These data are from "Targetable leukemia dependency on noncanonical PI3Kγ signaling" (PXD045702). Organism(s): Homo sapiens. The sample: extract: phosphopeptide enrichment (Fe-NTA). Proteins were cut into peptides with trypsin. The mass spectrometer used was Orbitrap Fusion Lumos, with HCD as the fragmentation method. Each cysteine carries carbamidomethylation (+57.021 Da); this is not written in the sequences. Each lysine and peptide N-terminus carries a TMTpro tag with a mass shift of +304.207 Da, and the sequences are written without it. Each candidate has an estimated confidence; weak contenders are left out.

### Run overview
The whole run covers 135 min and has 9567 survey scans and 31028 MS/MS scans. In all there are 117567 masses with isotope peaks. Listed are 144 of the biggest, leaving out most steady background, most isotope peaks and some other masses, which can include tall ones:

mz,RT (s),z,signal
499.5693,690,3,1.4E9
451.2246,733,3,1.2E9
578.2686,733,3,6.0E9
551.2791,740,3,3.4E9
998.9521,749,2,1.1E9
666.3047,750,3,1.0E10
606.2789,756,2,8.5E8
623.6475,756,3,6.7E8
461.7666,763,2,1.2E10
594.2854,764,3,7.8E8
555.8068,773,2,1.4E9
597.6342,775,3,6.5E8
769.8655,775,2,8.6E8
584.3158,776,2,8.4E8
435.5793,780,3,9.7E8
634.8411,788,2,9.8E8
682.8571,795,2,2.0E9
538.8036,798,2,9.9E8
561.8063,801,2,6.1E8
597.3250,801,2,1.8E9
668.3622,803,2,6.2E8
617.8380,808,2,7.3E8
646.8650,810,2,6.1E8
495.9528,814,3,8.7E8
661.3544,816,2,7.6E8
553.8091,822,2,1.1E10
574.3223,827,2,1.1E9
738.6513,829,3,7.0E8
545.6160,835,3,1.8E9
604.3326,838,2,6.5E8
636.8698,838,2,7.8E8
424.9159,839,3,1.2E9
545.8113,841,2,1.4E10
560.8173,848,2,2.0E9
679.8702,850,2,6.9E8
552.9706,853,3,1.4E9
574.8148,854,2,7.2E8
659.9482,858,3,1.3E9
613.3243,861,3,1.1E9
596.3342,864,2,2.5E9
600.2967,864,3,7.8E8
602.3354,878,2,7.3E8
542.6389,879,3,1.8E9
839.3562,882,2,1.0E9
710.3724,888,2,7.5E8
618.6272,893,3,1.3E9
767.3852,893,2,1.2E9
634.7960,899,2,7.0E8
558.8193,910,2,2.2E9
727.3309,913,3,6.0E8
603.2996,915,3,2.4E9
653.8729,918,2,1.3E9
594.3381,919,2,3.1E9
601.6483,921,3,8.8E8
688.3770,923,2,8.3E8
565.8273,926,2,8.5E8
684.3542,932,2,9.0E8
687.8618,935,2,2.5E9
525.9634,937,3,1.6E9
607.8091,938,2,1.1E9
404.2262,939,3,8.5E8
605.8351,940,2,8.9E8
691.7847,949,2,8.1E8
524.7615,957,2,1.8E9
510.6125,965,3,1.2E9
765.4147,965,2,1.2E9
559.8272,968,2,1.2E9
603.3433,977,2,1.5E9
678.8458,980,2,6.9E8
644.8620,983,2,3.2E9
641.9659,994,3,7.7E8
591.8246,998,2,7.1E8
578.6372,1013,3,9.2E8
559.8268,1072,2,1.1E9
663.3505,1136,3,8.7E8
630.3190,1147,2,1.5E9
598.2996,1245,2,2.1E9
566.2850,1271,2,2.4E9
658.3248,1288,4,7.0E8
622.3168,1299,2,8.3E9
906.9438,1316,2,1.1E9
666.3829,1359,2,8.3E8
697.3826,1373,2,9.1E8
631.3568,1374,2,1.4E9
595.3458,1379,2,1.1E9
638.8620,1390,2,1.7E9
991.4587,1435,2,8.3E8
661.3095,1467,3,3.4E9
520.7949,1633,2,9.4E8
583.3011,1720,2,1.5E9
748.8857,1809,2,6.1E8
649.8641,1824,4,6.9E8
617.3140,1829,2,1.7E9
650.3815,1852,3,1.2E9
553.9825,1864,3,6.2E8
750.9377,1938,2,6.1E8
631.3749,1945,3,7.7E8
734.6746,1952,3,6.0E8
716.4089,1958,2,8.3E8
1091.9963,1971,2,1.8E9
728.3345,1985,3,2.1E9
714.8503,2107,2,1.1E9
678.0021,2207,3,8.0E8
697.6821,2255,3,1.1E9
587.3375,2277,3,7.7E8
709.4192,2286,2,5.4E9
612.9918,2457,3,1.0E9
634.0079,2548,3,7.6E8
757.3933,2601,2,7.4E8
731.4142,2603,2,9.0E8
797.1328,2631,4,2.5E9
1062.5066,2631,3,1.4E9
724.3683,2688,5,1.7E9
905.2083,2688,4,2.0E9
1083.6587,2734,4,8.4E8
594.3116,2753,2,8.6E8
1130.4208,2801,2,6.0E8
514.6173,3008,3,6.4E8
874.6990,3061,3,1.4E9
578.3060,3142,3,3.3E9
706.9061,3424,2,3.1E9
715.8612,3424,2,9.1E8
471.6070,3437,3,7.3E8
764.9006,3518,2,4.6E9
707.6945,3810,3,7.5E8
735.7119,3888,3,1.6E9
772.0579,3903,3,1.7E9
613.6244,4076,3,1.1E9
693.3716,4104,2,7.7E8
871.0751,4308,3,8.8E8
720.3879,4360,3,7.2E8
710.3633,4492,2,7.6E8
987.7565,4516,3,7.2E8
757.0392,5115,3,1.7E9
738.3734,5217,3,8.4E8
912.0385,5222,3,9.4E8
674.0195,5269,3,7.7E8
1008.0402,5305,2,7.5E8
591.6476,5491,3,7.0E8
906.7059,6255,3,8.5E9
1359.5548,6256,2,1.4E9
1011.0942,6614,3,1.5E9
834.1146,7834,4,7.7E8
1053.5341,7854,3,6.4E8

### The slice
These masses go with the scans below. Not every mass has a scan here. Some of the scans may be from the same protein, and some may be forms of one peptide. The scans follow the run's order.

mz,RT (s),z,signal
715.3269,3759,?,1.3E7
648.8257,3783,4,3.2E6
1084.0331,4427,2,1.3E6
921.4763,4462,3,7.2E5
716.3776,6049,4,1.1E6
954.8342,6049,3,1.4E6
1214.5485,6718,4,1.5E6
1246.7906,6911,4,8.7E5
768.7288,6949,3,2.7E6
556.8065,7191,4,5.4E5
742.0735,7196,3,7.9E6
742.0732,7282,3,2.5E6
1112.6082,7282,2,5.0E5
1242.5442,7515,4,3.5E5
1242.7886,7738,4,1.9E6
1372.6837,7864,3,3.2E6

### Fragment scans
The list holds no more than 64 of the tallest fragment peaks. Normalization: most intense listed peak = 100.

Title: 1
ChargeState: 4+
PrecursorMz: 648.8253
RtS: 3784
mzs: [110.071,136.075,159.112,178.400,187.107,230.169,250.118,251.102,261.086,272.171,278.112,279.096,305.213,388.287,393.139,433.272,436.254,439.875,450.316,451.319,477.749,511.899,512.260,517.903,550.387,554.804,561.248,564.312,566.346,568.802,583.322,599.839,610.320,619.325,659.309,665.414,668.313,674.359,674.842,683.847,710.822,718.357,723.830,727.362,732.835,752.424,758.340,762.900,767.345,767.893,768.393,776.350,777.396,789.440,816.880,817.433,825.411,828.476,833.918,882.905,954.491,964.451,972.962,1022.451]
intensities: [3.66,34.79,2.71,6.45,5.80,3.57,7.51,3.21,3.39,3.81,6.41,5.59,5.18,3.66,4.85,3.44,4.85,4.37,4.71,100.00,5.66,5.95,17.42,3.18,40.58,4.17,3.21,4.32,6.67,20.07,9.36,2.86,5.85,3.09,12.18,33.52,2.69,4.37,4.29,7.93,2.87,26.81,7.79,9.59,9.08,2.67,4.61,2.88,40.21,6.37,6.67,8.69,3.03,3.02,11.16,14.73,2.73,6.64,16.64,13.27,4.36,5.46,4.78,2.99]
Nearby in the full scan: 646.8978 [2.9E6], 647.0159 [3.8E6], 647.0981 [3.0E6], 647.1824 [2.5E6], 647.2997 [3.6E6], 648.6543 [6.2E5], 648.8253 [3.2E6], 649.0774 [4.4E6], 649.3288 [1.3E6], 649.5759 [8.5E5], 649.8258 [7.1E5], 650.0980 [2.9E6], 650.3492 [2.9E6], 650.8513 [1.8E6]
Likeliest peptide: MFPHHS[Phospho]ITESVNYDVK (0.99)
From: Nuclear pore complex protein Nup133 (NUP133, Q8WUM0)
Matched peaks: 110.071 imm. H; 136.075 imm. Y; 159.112 int SV-CO; 187.107 int SV; 250.118 int NY-CO; 251.102 int YD-CO; 278.112 int NY; 279.096 int YD; 305.213 tag ion; 393.139 int NYD; 436.254 b(1); 451.319 y(1); 477.749 b(5)++; 512.260 b(6)-H3PO4++; 517.903 b(10)+++; 550.387 y(2); 561.248 b(6)++; 568.802 b(7)-H3PO4++; 583.322 b(2); 619.325 b(8)-H3PO4++; 659.309 b(8)-H2O++; 665.414 y(3); 668.313 b(8)++; 683.847 b(9)-H3PO4++; 723.830 b(9)-H2O++; 727.362 b(10)-H3PO4++; 732.835 b(9)++; 767.345 b(10)-H2O++; 776.350 b(10)++; 789.440 a(4); 816.880 b(11)-H2O++; 817.433 b(4); 828.476 y(4); 833.918 b(12)-H3PO4++; 882.905 b(12)++; 954.491 b(5); 972.962 b(14)-H3PO4++

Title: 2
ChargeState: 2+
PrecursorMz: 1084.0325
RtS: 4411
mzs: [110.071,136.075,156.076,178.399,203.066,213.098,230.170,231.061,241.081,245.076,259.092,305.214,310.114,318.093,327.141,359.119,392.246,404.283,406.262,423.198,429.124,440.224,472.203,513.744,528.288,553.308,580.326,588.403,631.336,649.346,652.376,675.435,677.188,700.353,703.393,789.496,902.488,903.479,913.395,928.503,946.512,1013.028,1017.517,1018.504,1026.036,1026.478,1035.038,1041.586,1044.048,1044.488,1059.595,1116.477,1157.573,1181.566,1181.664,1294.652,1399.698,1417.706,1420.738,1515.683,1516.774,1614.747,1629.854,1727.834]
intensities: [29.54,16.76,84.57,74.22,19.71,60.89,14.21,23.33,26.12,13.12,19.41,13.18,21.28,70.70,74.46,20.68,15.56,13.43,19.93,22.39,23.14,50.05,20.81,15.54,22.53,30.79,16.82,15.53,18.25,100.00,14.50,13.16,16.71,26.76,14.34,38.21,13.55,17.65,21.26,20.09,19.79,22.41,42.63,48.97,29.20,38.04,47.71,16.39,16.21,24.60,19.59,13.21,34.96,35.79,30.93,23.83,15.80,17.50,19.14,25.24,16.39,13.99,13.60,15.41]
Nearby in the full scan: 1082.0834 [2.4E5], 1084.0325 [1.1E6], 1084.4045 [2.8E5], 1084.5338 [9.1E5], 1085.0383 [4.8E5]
Likeliest peptide: SSTS[Phospho]PSIINEDVIINGH (0.98)
From: Polyadenylate-binding protein-interacting protein 2 (PAIP2, Q9BPZ3)
Matched peaks: 110.071 imm. H; 156.076 y(1); 213.098 y(2); 245.076 int ED; 305.214 tag ion; 310.114 y(3)-NH3; 327.141 y(3); 359.119 int NED; 392.246 b(1); 423.198 y(4)-NH3; 440.224 y(4); 472.203 int INED; 553.308 y(5); 580.326 b(3); 649.346 b(4)-H3PO4; 652.376 y(6); 913.395 b(6)-H2O; 946.512 b(7)-H3PO4; 1026.478 b(7)-H2O; 1035.038 precursor-H3PO4++; 1044.488 b(7); 1059.595 b(8)-H3PO4; 1157.573 b(8); 1417.706 b(11)-H3PO4; 1420.738 y(13); 1515.683 b(11); 1516.774 b(12)-H3PO4; 1614.747 b(12); 1629.854 b(13)-H3PO4; 1727.834 b(13)

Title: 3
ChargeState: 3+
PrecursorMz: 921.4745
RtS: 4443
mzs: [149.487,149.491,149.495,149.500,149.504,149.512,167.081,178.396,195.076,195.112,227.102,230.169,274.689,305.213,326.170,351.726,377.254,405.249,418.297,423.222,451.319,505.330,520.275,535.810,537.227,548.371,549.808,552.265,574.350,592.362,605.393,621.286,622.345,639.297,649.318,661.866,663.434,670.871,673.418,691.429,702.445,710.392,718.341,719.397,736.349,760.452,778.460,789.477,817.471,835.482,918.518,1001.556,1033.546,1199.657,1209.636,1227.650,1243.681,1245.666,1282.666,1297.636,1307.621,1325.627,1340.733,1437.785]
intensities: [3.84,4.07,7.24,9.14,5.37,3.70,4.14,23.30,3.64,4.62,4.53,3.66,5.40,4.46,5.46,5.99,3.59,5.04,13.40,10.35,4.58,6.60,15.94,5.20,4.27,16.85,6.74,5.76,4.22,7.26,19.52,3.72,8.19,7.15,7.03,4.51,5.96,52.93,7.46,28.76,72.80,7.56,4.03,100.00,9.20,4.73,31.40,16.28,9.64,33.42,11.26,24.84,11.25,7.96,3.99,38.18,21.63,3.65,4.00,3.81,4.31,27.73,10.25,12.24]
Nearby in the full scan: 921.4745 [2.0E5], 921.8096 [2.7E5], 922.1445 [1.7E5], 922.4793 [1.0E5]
Likeliest peptide: LSSVSGPS[Phospho]PEPPPLDESPGPK (0.99)
From: Caskin-2 (CASKIN2, Q8WXE0)
Matched peaks: 195.112 int PP; 227.102 int PE; 274.689 y(2)++; 305.213 tag ion; 326.170 int PLD; 351.726 y(4)++; 405.249 int PPPL; 418.297 b(1); 423.222 int PPLD; 451.319 y(1); 505.330 b(2); 520.275 int PPPLD; 548.371 y(2); 552.265 int PPLDE; 574.350 b(3)-H2O; 592.362 b(3); 605.393 y(3); 622.345 y(9)++; 639.297 int PPLDES; 649.318 int PPPLDE; 661.866 y(10)-H2O++; 663.434 a(4); 670.871 y(10)++; 673.418 b(4)-H2O; 691.429 b(4); 702.445 y(4); 710.392 y(11)-H2O++; 719.397 y(11)++; 760.452 b(5)-H2O; 778.460 b(5); 789.477 y(5); 817.471 b(6)-H2O; 835.482 b(6); 918.518 y(6); 1001.556 b(8)-H3PO4; 1033.546 y(7); 1227.650 b(10)-H3PO4; 1243.681 y(9); 1297.636 a(10); 1307.621 b(10)-H2O; 1325.627 b(10); 1340.733 y(10); 1437.785 y(11)

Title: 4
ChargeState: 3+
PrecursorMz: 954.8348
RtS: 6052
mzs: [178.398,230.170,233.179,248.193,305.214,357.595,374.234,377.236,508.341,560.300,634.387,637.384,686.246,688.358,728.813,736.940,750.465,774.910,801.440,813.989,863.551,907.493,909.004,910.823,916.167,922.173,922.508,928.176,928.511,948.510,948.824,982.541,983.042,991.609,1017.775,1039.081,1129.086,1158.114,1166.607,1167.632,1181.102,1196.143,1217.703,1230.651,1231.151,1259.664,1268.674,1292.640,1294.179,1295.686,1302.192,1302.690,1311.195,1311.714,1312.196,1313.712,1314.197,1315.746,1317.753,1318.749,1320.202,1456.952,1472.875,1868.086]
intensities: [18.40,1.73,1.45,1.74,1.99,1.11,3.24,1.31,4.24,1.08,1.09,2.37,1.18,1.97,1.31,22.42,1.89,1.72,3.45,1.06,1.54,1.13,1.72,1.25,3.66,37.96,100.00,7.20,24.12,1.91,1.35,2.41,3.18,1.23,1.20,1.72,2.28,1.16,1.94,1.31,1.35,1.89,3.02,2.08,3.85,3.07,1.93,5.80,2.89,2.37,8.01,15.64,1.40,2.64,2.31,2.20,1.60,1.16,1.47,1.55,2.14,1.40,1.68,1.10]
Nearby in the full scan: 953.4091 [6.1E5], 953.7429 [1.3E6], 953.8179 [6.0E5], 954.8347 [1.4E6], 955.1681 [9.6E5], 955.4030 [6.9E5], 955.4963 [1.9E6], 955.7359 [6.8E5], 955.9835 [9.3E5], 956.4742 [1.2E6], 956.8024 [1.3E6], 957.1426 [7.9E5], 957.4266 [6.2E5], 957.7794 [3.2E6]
Likeliest peptide: S[Phospho]GEQIFTQDVRPEQLLEGK (0.99)
From: Caskin-2 (CASKIN2, Q8WXE0)
Matched peaks: 305.214 tag ion; 508.341 y(2); 560.300 b(3)-H3PO4; 637.384 y(3); 688.358 b(4)-H3PO4; 736.940 y(10)++; 750.465 y(4); 801.440 b(5)-H3PO4; 863.551 y(5); 909.004 y(13)++; 922.173 precursor-H3PO4+++; 922.508 precursor-H3PO4+++ 13C; 948.510 b(6)-H3PO4; 948.824 precursor-H2O+++; 982.541 y(14)++; 983.042 y(14)++ 13C; 991.609 y(6); 1039.081 y(15)++; 1129.086 b(17)-H3PO4++; 1167.632 y(17)++; 1196.143 y(18)++; 1217.703 y(8); 1292.640 b(9)-H3PO4; 1472.875 y(10)

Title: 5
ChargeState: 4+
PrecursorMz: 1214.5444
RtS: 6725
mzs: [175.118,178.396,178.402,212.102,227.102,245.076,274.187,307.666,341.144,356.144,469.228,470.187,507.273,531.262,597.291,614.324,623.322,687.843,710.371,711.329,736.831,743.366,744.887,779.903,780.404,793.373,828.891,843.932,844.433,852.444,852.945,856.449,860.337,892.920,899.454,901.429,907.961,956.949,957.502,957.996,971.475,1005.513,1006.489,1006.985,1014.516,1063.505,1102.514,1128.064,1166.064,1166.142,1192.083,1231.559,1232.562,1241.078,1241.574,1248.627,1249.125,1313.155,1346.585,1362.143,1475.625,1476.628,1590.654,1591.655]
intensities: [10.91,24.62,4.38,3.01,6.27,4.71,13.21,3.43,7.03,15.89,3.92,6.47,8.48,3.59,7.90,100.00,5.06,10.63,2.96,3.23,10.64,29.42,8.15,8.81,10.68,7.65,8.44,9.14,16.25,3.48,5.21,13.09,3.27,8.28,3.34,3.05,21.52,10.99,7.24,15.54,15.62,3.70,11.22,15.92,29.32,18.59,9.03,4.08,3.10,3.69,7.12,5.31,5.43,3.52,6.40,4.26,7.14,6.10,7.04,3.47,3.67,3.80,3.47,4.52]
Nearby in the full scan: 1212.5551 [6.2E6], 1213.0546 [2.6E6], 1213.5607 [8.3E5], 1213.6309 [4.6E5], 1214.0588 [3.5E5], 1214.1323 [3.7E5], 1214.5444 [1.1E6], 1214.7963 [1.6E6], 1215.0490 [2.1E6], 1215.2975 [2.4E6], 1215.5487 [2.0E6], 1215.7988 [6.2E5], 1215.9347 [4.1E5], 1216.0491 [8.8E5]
Likeliest peptide: SDAS[Phospho]REELAELAQQVNPEEIQLGEDEDEDEMDLEPNEVR (0.95)
From: Pre-mRNA-splicing factor SYF1 (XAB2, Q9HCS7)
Matched peaks: 175.118 y(1); 212.102 int NP; 227.102 int PE; 245.076 int ED; 274.187 y(2); 307.666 y(5)++; 341.144 int NPE; 356.144 int PEE; 469.228 int PEEI; 470.187 int NPEE; 507.273 b(2); 531.262 b(7)-H3PO4++; 597.291 y(5)-NH3; 614.324 y(5); 623.322 b(9)-H3PO4++; 687.843 b(10)-H3PO4++; 710.371 int PEEIQL; 736.831 b(10)++; 743.366 y(6); 779.903 b(12)-H3PO4++; 780.404 b(12)-H3PO4++ 13C; 793.373 b(11)++; 828.891 b(12)++; 843.932 b(13)-H3PO4++; 844.433 b(13)-H3PO4++ 13C; 856.449 y(7); 892.920 b(13)++; 907.961 b(14)-H3PO4++; 956.949 b(14)++; 957.502 b(15)-H3PO4++; 957.996 b(15)-H3PO4++ 13C; 971.475 y(8); 1006.489 b(15)++; 1006.985 b(15)++ 13C; 1014.516 b(16)-H3PO4++; 1063.505 b(16)++; 1102.514 y(9); 1192.083 b(19)-H3PO4++; 1231.559 y(10); 1232.562 b(19)-NH3++; 1241.078 b(19)++; 1241.574 b(19)++ 13C; 1248.627 b(20)-H3PO4++; 1249.125 b(20)-H3PO4++ 13C; 1346.585 y(11); 1475.625 y(12); 1476.628 y(12) 13C; 1590.654 y(13); 1591.655 y(13) 13C

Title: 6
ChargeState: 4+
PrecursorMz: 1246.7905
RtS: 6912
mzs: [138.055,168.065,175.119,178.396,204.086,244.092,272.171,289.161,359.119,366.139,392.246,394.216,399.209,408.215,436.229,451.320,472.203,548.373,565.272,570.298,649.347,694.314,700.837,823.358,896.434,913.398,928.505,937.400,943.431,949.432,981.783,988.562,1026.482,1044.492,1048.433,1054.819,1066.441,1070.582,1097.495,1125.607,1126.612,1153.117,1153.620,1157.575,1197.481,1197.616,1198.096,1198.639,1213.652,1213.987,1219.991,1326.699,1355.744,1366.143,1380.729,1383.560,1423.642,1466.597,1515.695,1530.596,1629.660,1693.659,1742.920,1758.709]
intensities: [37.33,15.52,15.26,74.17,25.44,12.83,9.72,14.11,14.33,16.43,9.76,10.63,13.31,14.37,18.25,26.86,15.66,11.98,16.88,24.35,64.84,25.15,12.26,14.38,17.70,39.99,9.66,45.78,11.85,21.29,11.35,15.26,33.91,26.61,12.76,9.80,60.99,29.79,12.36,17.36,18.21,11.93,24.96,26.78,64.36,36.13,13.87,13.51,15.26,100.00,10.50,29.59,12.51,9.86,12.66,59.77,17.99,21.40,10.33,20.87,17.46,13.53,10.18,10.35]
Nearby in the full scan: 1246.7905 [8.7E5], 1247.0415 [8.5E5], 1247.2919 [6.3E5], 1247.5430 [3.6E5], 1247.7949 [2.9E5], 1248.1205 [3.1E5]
Likeliest peptide: SSTS[Phospho]PSIINEDVIINGHSHEDDNPFAEYM[Oxidation]WMENEEEFNR selected as M+1 (0.60) or SS[Phospho]TSPSIINEDVIINGHSHEDDNPFAEYM[Oxidation]WMENEEEFNR selected as M+1 (0.20) or SST[Phospho]SPSIINEDVIINGHSHEDDNPFAEYM[Oxidation]WMENEEEFNR selected as M+1 (0.15)
Too few site-determining ions to place the modification firmly.
From: Polyadenylate-binding protein-interacting protein 2 (PAIP2, Q9BPZ3)
Matched peaks for the leading candidate: 175.119 y(1); 244.092 int NE; 289.161 y(2); 359.119 int NED; 392.246 b(1); 436.229 y(3); 472.203 int INED; 565.272 y(4); 649.347 b(4)-H3PO4; 694.314 y(5); 823.358 y(6); 913.398 b(6)-H2O; 937.400 y(7); 949.432 b(23)+++; 981.783 b(24)+++; 1026.482 b(7)-H2O; 1044.492 b(7); 1048.433 y(8)-H2O; 1066.441 y(8); 1097.495 b(27)+++; 1157.575 b(8); 1197.481 y(9); 1383.560 y(10); 1423.642 b(23)++; 1466.597 y(11)-CH4SO; 1515.695 b(11); 1530.596 y(11); 1629.660 y(12)-CH4SO; 1693.659 y(12); 1758.709 y(13)-CH4SO

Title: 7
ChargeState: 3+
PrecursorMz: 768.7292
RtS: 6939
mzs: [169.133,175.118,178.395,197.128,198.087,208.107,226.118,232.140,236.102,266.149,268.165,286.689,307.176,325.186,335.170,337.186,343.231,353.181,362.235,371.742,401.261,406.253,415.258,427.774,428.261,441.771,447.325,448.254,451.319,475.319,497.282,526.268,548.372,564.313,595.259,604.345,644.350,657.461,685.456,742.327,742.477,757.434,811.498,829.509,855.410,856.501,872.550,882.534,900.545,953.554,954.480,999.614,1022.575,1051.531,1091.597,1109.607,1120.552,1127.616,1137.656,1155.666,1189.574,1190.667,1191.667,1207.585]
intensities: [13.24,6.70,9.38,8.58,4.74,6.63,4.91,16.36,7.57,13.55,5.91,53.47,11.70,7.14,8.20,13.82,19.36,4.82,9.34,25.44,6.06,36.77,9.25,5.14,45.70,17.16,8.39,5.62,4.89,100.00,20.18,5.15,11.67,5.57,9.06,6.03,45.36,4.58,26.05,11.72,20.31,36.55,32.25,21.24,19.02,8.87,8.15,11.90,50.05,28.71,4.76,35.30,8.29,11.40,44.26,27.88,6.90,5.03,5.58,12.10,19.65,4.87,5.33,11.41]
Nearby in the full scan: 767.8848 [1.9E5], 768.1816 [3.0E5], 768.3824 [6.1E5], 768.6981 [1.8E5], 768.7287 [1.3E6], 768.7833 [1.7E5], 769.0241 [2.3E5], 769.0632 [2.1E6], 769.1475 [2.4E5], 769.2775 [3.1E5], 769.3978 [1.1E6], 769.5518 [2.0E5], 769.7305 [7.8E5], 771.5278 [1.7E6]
Likeliest peptide: GLPLGSAVSS[Phospho]PVLFS[Phospho]PVGR (0.95)
From: Nuclear pore complex protein Nup133 (NUP133, Q8WUM0)
Matched peaks: 169.133 int PV-CO; 175.118 y(1); 197.128 int PV; 232.140 y(2); 268.165 int PLG; 362.235 b(1); 428.261 y(4); 447.325 a(2); 475.319 b(2); 497.282 y(5)-H3PO4; 526.268 y(9)++; 595.259 y(5); 644.350 y(6)-H3PO4; 657.461 a(4); 685.456 b(4); 742.327 y(6); 742.477 b(5); 757.434 y(7)-H3PO4; 811.498 b(6)-H2O; 829.509 b(6); 855.410 y(7); 856.501 y(8)-H3PO4; 872.550 a(7); 882.534 b(7)-H2O; 900.545 b(7); 953.554 y(9)-H3PO4; 954.480 y(8); 999.614 b(8); 1051.531 y(9); 1120.552 y(10)-H3PO4; 1155.666 b(10)-H3PO4; 1207.585 y(11)-H3PO4

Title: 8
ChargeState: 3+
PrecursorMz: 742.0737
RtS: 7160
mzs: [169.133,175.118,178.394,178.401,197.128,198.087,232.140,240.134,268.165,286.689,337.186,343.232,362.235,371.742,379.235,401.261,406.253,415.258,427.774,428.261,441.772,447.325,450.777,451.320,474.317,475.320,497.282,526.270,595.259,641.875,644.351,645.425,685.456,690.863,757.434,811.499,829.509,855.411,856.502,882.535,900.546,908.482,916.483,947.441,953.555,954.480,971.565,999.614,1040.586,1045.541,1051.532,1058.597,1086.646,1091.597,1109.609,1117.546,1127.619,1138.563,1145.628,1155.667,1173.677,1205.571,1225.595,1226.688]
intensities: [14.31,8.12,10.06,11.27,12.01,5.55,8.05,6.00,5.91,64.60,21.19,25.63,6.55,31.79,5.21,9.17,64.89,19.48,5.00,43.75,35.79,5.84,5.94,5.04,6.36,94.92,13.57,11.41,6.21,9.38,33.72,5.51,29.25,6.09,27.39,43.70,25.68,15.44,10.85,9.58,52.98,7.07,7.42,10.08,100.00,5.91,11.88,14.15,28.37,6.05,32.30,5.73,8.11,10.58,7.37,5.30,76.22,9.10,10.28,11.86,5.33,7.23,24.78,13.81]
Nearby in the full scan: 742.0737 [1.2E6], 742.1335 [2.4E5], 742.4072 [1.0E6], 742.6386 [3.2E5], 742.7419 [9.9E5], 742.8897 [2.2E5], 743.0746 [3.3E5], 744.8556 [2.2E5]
Compared with scan 7, this peptide measures about 79.97 Da lighter. Shared peaks include that scan's y(1), y(2), y(4), y(5), y(7), y(8), y(9) and y(9)++.
Likeliest peptide: GLPLGSAVSSPVLFS[Phospho]PVGR (0.99)
From: Nuclear pore complex protein Nup133 (NUP133, Q8WUM0)
Matched peaks: 169.133 int PV-CO; 175.118 y(1); 197.128 int PV; 232.140 y(2); 268.165 int PLG; 362.235 b(1); 428.261 y(4); 447.325 a(2); 475.320 b(2); 497.282 y(5)-H3PO4; 526.270 y(9)++; 595.259 y(5); 644.351 y(6)-H3PO4; 685.456 b(4); 757.434 y(7)-H3PO4; 811.499 b(6)-H2O; 829.509 b(6); 855.411 y(7); 856.502 y(8)-H3PO4; 882.535 b(7)-H2O; 900.546 b(7); 953.555 y(9)-H3PO4; 954.480 y(8); 999.614 b(8); 1040.586 y(10)-H3PO4; 1051.532 y(9); 1086.646 b(9); 1127.619 y(11)-H3PO4; 1138.563 y(10); 1155.667 b(10)-H2O; 1173.677 b(10); 1225.595 y(11); 1226.688 y(12)-H3PO4

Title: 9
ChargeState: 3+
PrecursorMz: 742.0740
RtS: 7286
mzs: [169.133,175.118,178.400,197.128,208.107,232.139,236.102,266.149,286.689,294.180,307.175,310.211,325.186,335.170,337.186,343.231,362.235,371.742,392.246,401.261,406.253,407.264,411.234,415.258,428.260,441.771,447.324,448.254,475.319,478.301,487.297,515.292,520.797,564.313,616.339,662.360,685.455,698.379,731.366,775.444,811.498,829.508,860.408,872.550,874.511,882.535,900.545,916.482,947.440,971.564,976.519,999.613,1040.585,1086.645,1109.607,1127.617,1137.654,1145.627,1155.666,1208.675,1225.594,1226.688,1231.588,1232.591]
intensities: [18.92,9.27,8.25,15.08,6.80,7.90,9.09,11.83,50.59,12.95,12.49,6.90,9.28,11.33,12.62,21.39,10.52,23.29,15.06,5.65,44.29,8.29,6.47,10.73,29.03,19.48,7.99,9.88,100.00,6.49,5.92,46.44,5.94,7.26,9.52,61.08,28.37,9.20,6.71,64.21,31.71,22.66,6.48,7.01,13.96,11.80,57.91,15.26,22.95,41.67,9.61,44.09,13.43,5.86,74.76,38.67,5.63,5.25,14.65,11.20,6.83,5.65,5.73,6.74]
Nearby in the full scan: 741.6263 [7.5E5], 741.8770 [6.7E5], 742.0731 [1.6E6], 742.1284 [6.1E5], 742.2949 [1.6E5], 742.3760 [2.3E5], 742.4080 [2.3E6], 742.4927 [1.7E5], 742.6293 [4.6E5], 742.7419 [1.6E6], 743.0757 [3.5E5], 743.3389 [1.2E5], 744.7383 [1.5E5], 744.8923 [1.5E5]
Same precursor as scan 8, but 2 min later. A modification may sit on another residue here, which would move the fragments between the two sites. Shared peaks include scan 8's b(6), b(7), b(8), b(9), y(1), y(2), y(4) and y(11).
Likeliest peptide: GLPLGSAVSS[Phospho]PVLFSPVGR (0.99)
From: Nuclear pore complex protein Nup133 (NUP133, Q8WUM0)
Matched peaks: 169.133 int PV-CO; 175.118 y(1); 197.128 int PV; 232.139 y(2); 310.211 int PVL; 362.235 b(1); 411.234 y(4)-NH3; 428.260 y(4); 447.324 a(2); 475.319 b(2); 515.292 y(5); 520.797 y(10)-H3PO4++; 564.313 y(11)-H3PO4++; 662.360 y(6); 685.455 b(4); 775.444 y(7); 811.498 b(6)-H2O; 829.508 b(6); 872.550 a(7); 874.511 y(8); 882.535 b(7)-H2O; 900.545 b(7); 971.564 y(9); 999.613 b(8); 1040.585 y(10)-H3PO4; 1086.645 b(9); 1127.617 y(11)-H3PO4; 1155.666 b(10)-H3PO4; 1225.594 y(11); 1226.688 y(12)-H3PO4

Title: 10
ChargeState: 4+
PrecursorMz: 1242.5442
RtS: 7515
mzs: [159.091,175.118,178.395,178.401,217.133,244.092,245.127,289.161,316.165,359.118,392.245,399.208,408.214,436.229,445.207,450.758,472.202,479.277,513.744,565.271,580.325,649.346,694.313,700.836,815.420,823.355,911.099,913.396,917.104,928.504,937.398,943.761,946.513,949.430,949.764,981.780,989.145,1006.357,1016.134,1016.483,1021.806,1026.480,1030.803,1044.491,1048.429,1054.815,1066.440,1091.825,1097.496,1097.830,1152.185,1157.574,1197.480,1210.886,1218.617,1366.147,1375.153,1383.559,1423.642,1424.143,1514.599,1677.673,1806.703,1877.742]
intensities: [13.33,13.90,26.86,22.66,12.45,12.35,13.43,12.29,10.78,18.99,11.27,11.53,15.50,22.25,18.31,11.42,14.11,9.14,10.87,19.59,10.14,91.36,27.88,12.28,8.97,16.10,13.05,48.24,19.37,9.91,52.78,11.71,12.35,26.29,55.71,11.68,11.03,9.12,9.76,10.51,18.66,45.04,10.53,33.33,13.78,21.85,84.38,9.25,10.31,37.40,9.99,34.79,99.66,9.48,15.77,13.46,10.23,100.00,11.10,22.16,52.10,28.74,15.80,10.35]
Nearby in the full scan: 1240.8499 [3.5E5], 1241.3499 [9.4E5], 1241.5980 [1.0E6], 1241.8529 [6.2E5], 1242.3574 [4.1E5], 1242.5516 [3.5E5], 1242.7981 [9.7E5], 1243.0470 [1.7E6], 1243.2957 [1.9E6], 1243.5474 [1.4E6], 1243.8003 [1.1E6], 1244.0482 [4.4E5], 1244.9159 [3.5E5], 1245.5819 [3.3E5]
Compared with scan 2, this peptide measures about 2800.10 Da heavier. Recurring here: scan 2's b(1), b(3), b(7) and b(8).
Likeliest peptide: SSTS[Phospho]PSIINEDVIINGHSHEDDNPFAEYMWMENEEEFNR (0.98)
From: Polyadenylate-binding protein-interacting protein 2 (PAIP2, Q9BPZ3)
Matched peaks: 159.091 imm. W; 175.118 y(1); 217.133 int PF-CO; 244.092 int NE; 245.127 int PF; 289.161 y(2); 316.165 int PFA; 359.118 int NED; 392.245 b(1); 436.229 y(3); 445.207 int PFAE; 472.202 int INED; 479.277 b(2); 565.271 y(4); 580.325 b(3); 649.346 b(4)-H3PO4; 694.313 y(5); 823.355 y(6); 913.396 b(6)-H2O; 937.398 y(7); 946.513 b(7)-H3PO4; 949.430 b(23)+++; 949.764 b(23)+++ 13C; 981.780 b(24)+++; 1026.480 b(7)-H2O; 1030.803 b(25)+++; 1044.491 b(7); 1048.429 y(8)-H2O; 1066.440 y(8); 1097.496 b(27)+++; 1097.830 b(27)+++ 13C; 1157.574 b(8); 1197.480 y(9); 1383.559 y(10); 1423.642 b(23)++; 1424.143 b(23)++ 13C; 1514.599 y(11); 1677.673 y(12); 1806.703 y(13); 1877.742 y(14)

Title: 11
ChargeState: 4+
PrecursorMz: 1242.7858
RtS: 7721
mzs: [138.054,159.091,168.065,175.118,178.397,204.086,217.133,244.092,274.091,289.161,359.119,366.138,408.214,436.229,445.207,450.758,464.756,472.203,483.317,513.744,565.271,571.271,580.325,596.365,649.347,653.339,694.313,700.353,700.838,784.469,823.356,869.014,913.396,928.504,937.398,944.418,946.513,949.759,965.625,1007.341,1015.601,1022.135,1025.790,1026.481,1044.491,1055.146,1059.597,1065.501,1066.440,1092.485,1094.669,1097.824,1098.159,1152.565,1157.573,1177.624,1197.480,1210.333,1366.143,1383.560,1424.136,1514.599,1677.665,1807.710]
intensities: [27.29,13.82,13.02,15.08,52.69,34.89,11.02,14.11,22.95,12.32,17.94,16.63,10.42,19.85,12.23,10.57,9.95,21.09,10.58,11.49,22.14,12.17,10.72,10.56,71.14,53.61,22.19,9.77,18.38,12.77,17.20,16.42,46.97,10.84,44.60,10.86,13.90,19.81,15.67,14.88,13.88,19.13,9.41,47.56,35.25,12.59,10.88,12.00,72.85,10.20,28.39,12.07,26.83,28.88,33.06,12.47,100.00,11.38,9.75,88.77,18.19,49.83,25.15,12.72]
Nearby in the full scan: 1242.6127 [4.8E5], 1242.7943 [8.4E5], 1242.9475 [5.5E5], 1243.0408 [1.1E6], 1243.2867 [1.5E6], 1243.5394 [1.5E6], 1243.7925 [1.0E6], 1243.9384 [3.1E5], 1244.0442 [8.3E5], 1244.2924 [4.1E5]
Compared with scan 10, this peptide measures about 0.97 Da heavier. Recurring here: scan 10's y(5), y(6), y(7), y(8), y(9), y(10), y(11) and y(12). Moved by the same mass, divided by the ion's charge: scan 10's b(23)++ to 1424.136, b(23)+++ to 949.759, b(27)+++ to 1097.824.
Likeliest peptide: SSTS[Phospho]PSIINEDVIIN[Deamidated]GHSHEDDNPFAEYMWMENEEEFNR (0.75) or SSTS[Phospho]PSIINEDVIINGHSHEDDN[Deamidated]PFAEYMWMENEEEFNR (0.10)
From: Polyadenylate-binding protein-interacting protein 2 (PAIP2, Q9BPZ3)
Matched peaks for the leading candidate: 159.091 imm. W; 175.118 y(1); 244.092 int NE; 289.161 y(2); 359.119 int NED; 436.229 y(3); 445.207 int PFAE; 472.203 int INED; 565.271 y(4); 580.325 b(3); 649.347 b(4)-H3PO4; 694.313 y(5); 823.356 y(6); 913.396 b(6)-H2O; 937.398 y(7); 946.513 b(7)-H3PO4; 949.759 b(23)+++; 1026.481 b(7)-H2O; 1044.491 b(7); 1059.597 b(8)-H3PO4; 1066.440 y(8); 1097.824 b(27)+++; 1098.159 b(27)+++ 13C; 1157.573 b(8); 1197.480 y(9); 1383.560 y(10); 1424.136 b(23)++; 1514.599 y(11); 1677.665 y(12)

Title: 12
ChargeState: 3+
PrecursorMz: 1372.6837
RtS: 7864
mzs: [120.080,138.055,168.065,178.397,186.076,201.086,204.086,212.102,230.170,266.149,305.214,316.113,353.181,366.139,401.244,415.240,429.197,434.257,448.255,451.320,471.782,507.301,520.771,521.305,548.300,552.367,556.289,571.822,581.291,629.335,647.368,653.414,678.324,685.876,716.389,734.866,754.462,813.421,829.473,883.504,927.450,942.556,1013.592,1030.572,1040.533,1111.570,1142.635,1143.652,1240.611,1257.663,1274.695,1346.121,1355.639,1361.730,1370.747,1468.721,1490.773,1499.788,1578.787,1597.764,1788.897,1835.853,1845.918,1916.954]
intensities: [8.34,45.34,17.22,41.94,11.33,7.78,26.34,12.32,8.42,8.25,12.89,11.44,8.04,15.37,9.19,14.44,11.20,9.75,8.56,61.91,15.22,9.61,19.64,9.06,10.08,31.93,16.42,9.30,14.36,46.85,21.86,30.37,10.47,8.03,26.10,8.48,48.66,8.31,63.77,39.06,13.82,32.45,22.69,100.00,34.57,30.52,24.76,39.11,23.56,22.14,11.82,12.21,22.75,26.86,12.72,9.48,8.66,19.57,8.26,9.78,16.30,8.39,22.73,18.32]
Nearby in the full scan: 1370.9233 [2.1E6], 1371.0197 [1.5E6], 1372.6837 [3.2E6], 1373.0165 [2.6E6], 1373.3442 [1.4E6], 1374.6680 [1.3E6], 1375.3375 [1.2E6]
Likeliest peptide: ENVS[Phospho]ILAEDLEGSLASSVAGPNSESMIFETTTK selected as M+1 (0.99)
From: Nuclear pore complex protein Nup133 (NUP133, Q8WUM0)
Matched peaks: 120.080 imm. F; 201.086 int AE; 212.102 int PN; 305.214 tag ion; 316.113 int AED; 429.197 int LAED; 434.257 b(1); 451.320 y(1); 548.300 b(2); 552.367 y(2); 629.335 y(8)-NH3++; 647.368 b(3); 653.414 y(3); 716.389 b(4)-H3PO4; 754.462 y(4); 829.473 b(5)-H3PO4; 883.504 y(5); 927.450 b(5); 942.556 b(6)-H3PO4; 1013.592 b(7)-H3PO4; 1030.572 y(6); 1040.533 b(6); 1111.570 b(7); 1142.635 b(8)-H3PO4; 1143.652 y(7); 1240.611 b(8); 1257.663 b(9)-H3PO4; 1274.695 y(8); 1355.639 b(9); 1361.730 y(9); 1370.747 b(10)-H3PO4; 1468.721 b(10); 1490.773 y(10); 1499.788 b(11)-H3PO4; 1597.764 b(11); 1788.897 y(13); 1845.918 y(14); 1916.954 y(15)

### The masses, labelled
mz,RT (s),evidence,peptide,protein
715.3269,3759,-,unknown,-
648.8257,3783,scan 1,MFPHHS[Phospho]ITESVNYDVK,NUP133
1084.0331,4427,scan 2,SSTS[Phospho]PSIINEDVIINGH,PAIP2
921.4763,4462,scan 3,LSSVSGPS[Phospho]PEPPPLDESPGPK,CASKIN2
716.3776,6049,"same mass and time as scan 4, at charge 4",S[Phospho]GEQIFTQDVRPEQLLEGK,CASKIN2
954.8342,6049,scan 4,S[Phospho]GEQIFTQDVRPEQLLEGK,CASKIN2
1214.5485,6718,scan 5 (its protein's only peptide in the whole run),SDAS[Phospho]REELAELAQQVNPEEIQLGEDEDEDEMDLEPNEVR,XAB2 (rests on one peptide)
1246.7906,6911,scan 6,SSTS[Phospho]PSIINEDVIINGHSHEDDNPFAEYM[Oxidation]WMENEEEFNR selected as M+1 (site uncertain),PAIP2
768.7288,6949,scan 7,GLPLGSAVSS[Phospho]PVLFS[Phospho]PVGR,NUP133
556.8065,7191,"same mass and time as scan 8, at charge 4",GLPLGSAVSSPVLFS[Phospho]PVGR,NUP133
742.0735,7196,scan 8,GLPLGSAVSSPVLFS[Phospho]PVGR,NUP133
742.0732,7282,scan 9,GLPLGSAVSS[Phospho]PVLFSPVGR,NUP133
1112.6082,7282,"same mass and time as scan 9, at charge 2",GLPLGSAVSS[Phospho]PVLFSPVGR,NUP133
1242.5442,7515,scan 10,SSTS[Phospho]PSIINEDVIINGHSHEDDNPFAEYMWMENEEEFNR,PAIP2
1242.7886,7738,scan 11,SSTS[Phospho]PSIINEDVIIN[Deamidated]GHSHEDDNPFAEYMWMENEEEFNR (uncertain),PAIP2
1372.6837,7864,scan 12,ENVS[Phospho]ILAEDLEGSLASSVAGPNSESMIFETTTK selected as M+1,NUP133

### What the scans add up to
- Scans 1, 7, 8, 9 and 12: 3 peptides of Nuclear pore complex protein Nup133 (NUP133, Q8WUM0). These scans cover residues 36-54, 67-82 and 477-509 of its 1156 residues.
- Scans 2, 6, 10 and 11: 2 peptides of Polyadenylate-binding protein-interacting protein 2 (PAIP2, Q9BPZ3). These scans cover residues 7-45 of its 127 residues.
- Scans 3 and 4: 2 peptides of Caskin-2 (CASKIN2, Q8WXE0). These scans cover residues 471-489 and 876-896 of its 1202 residues.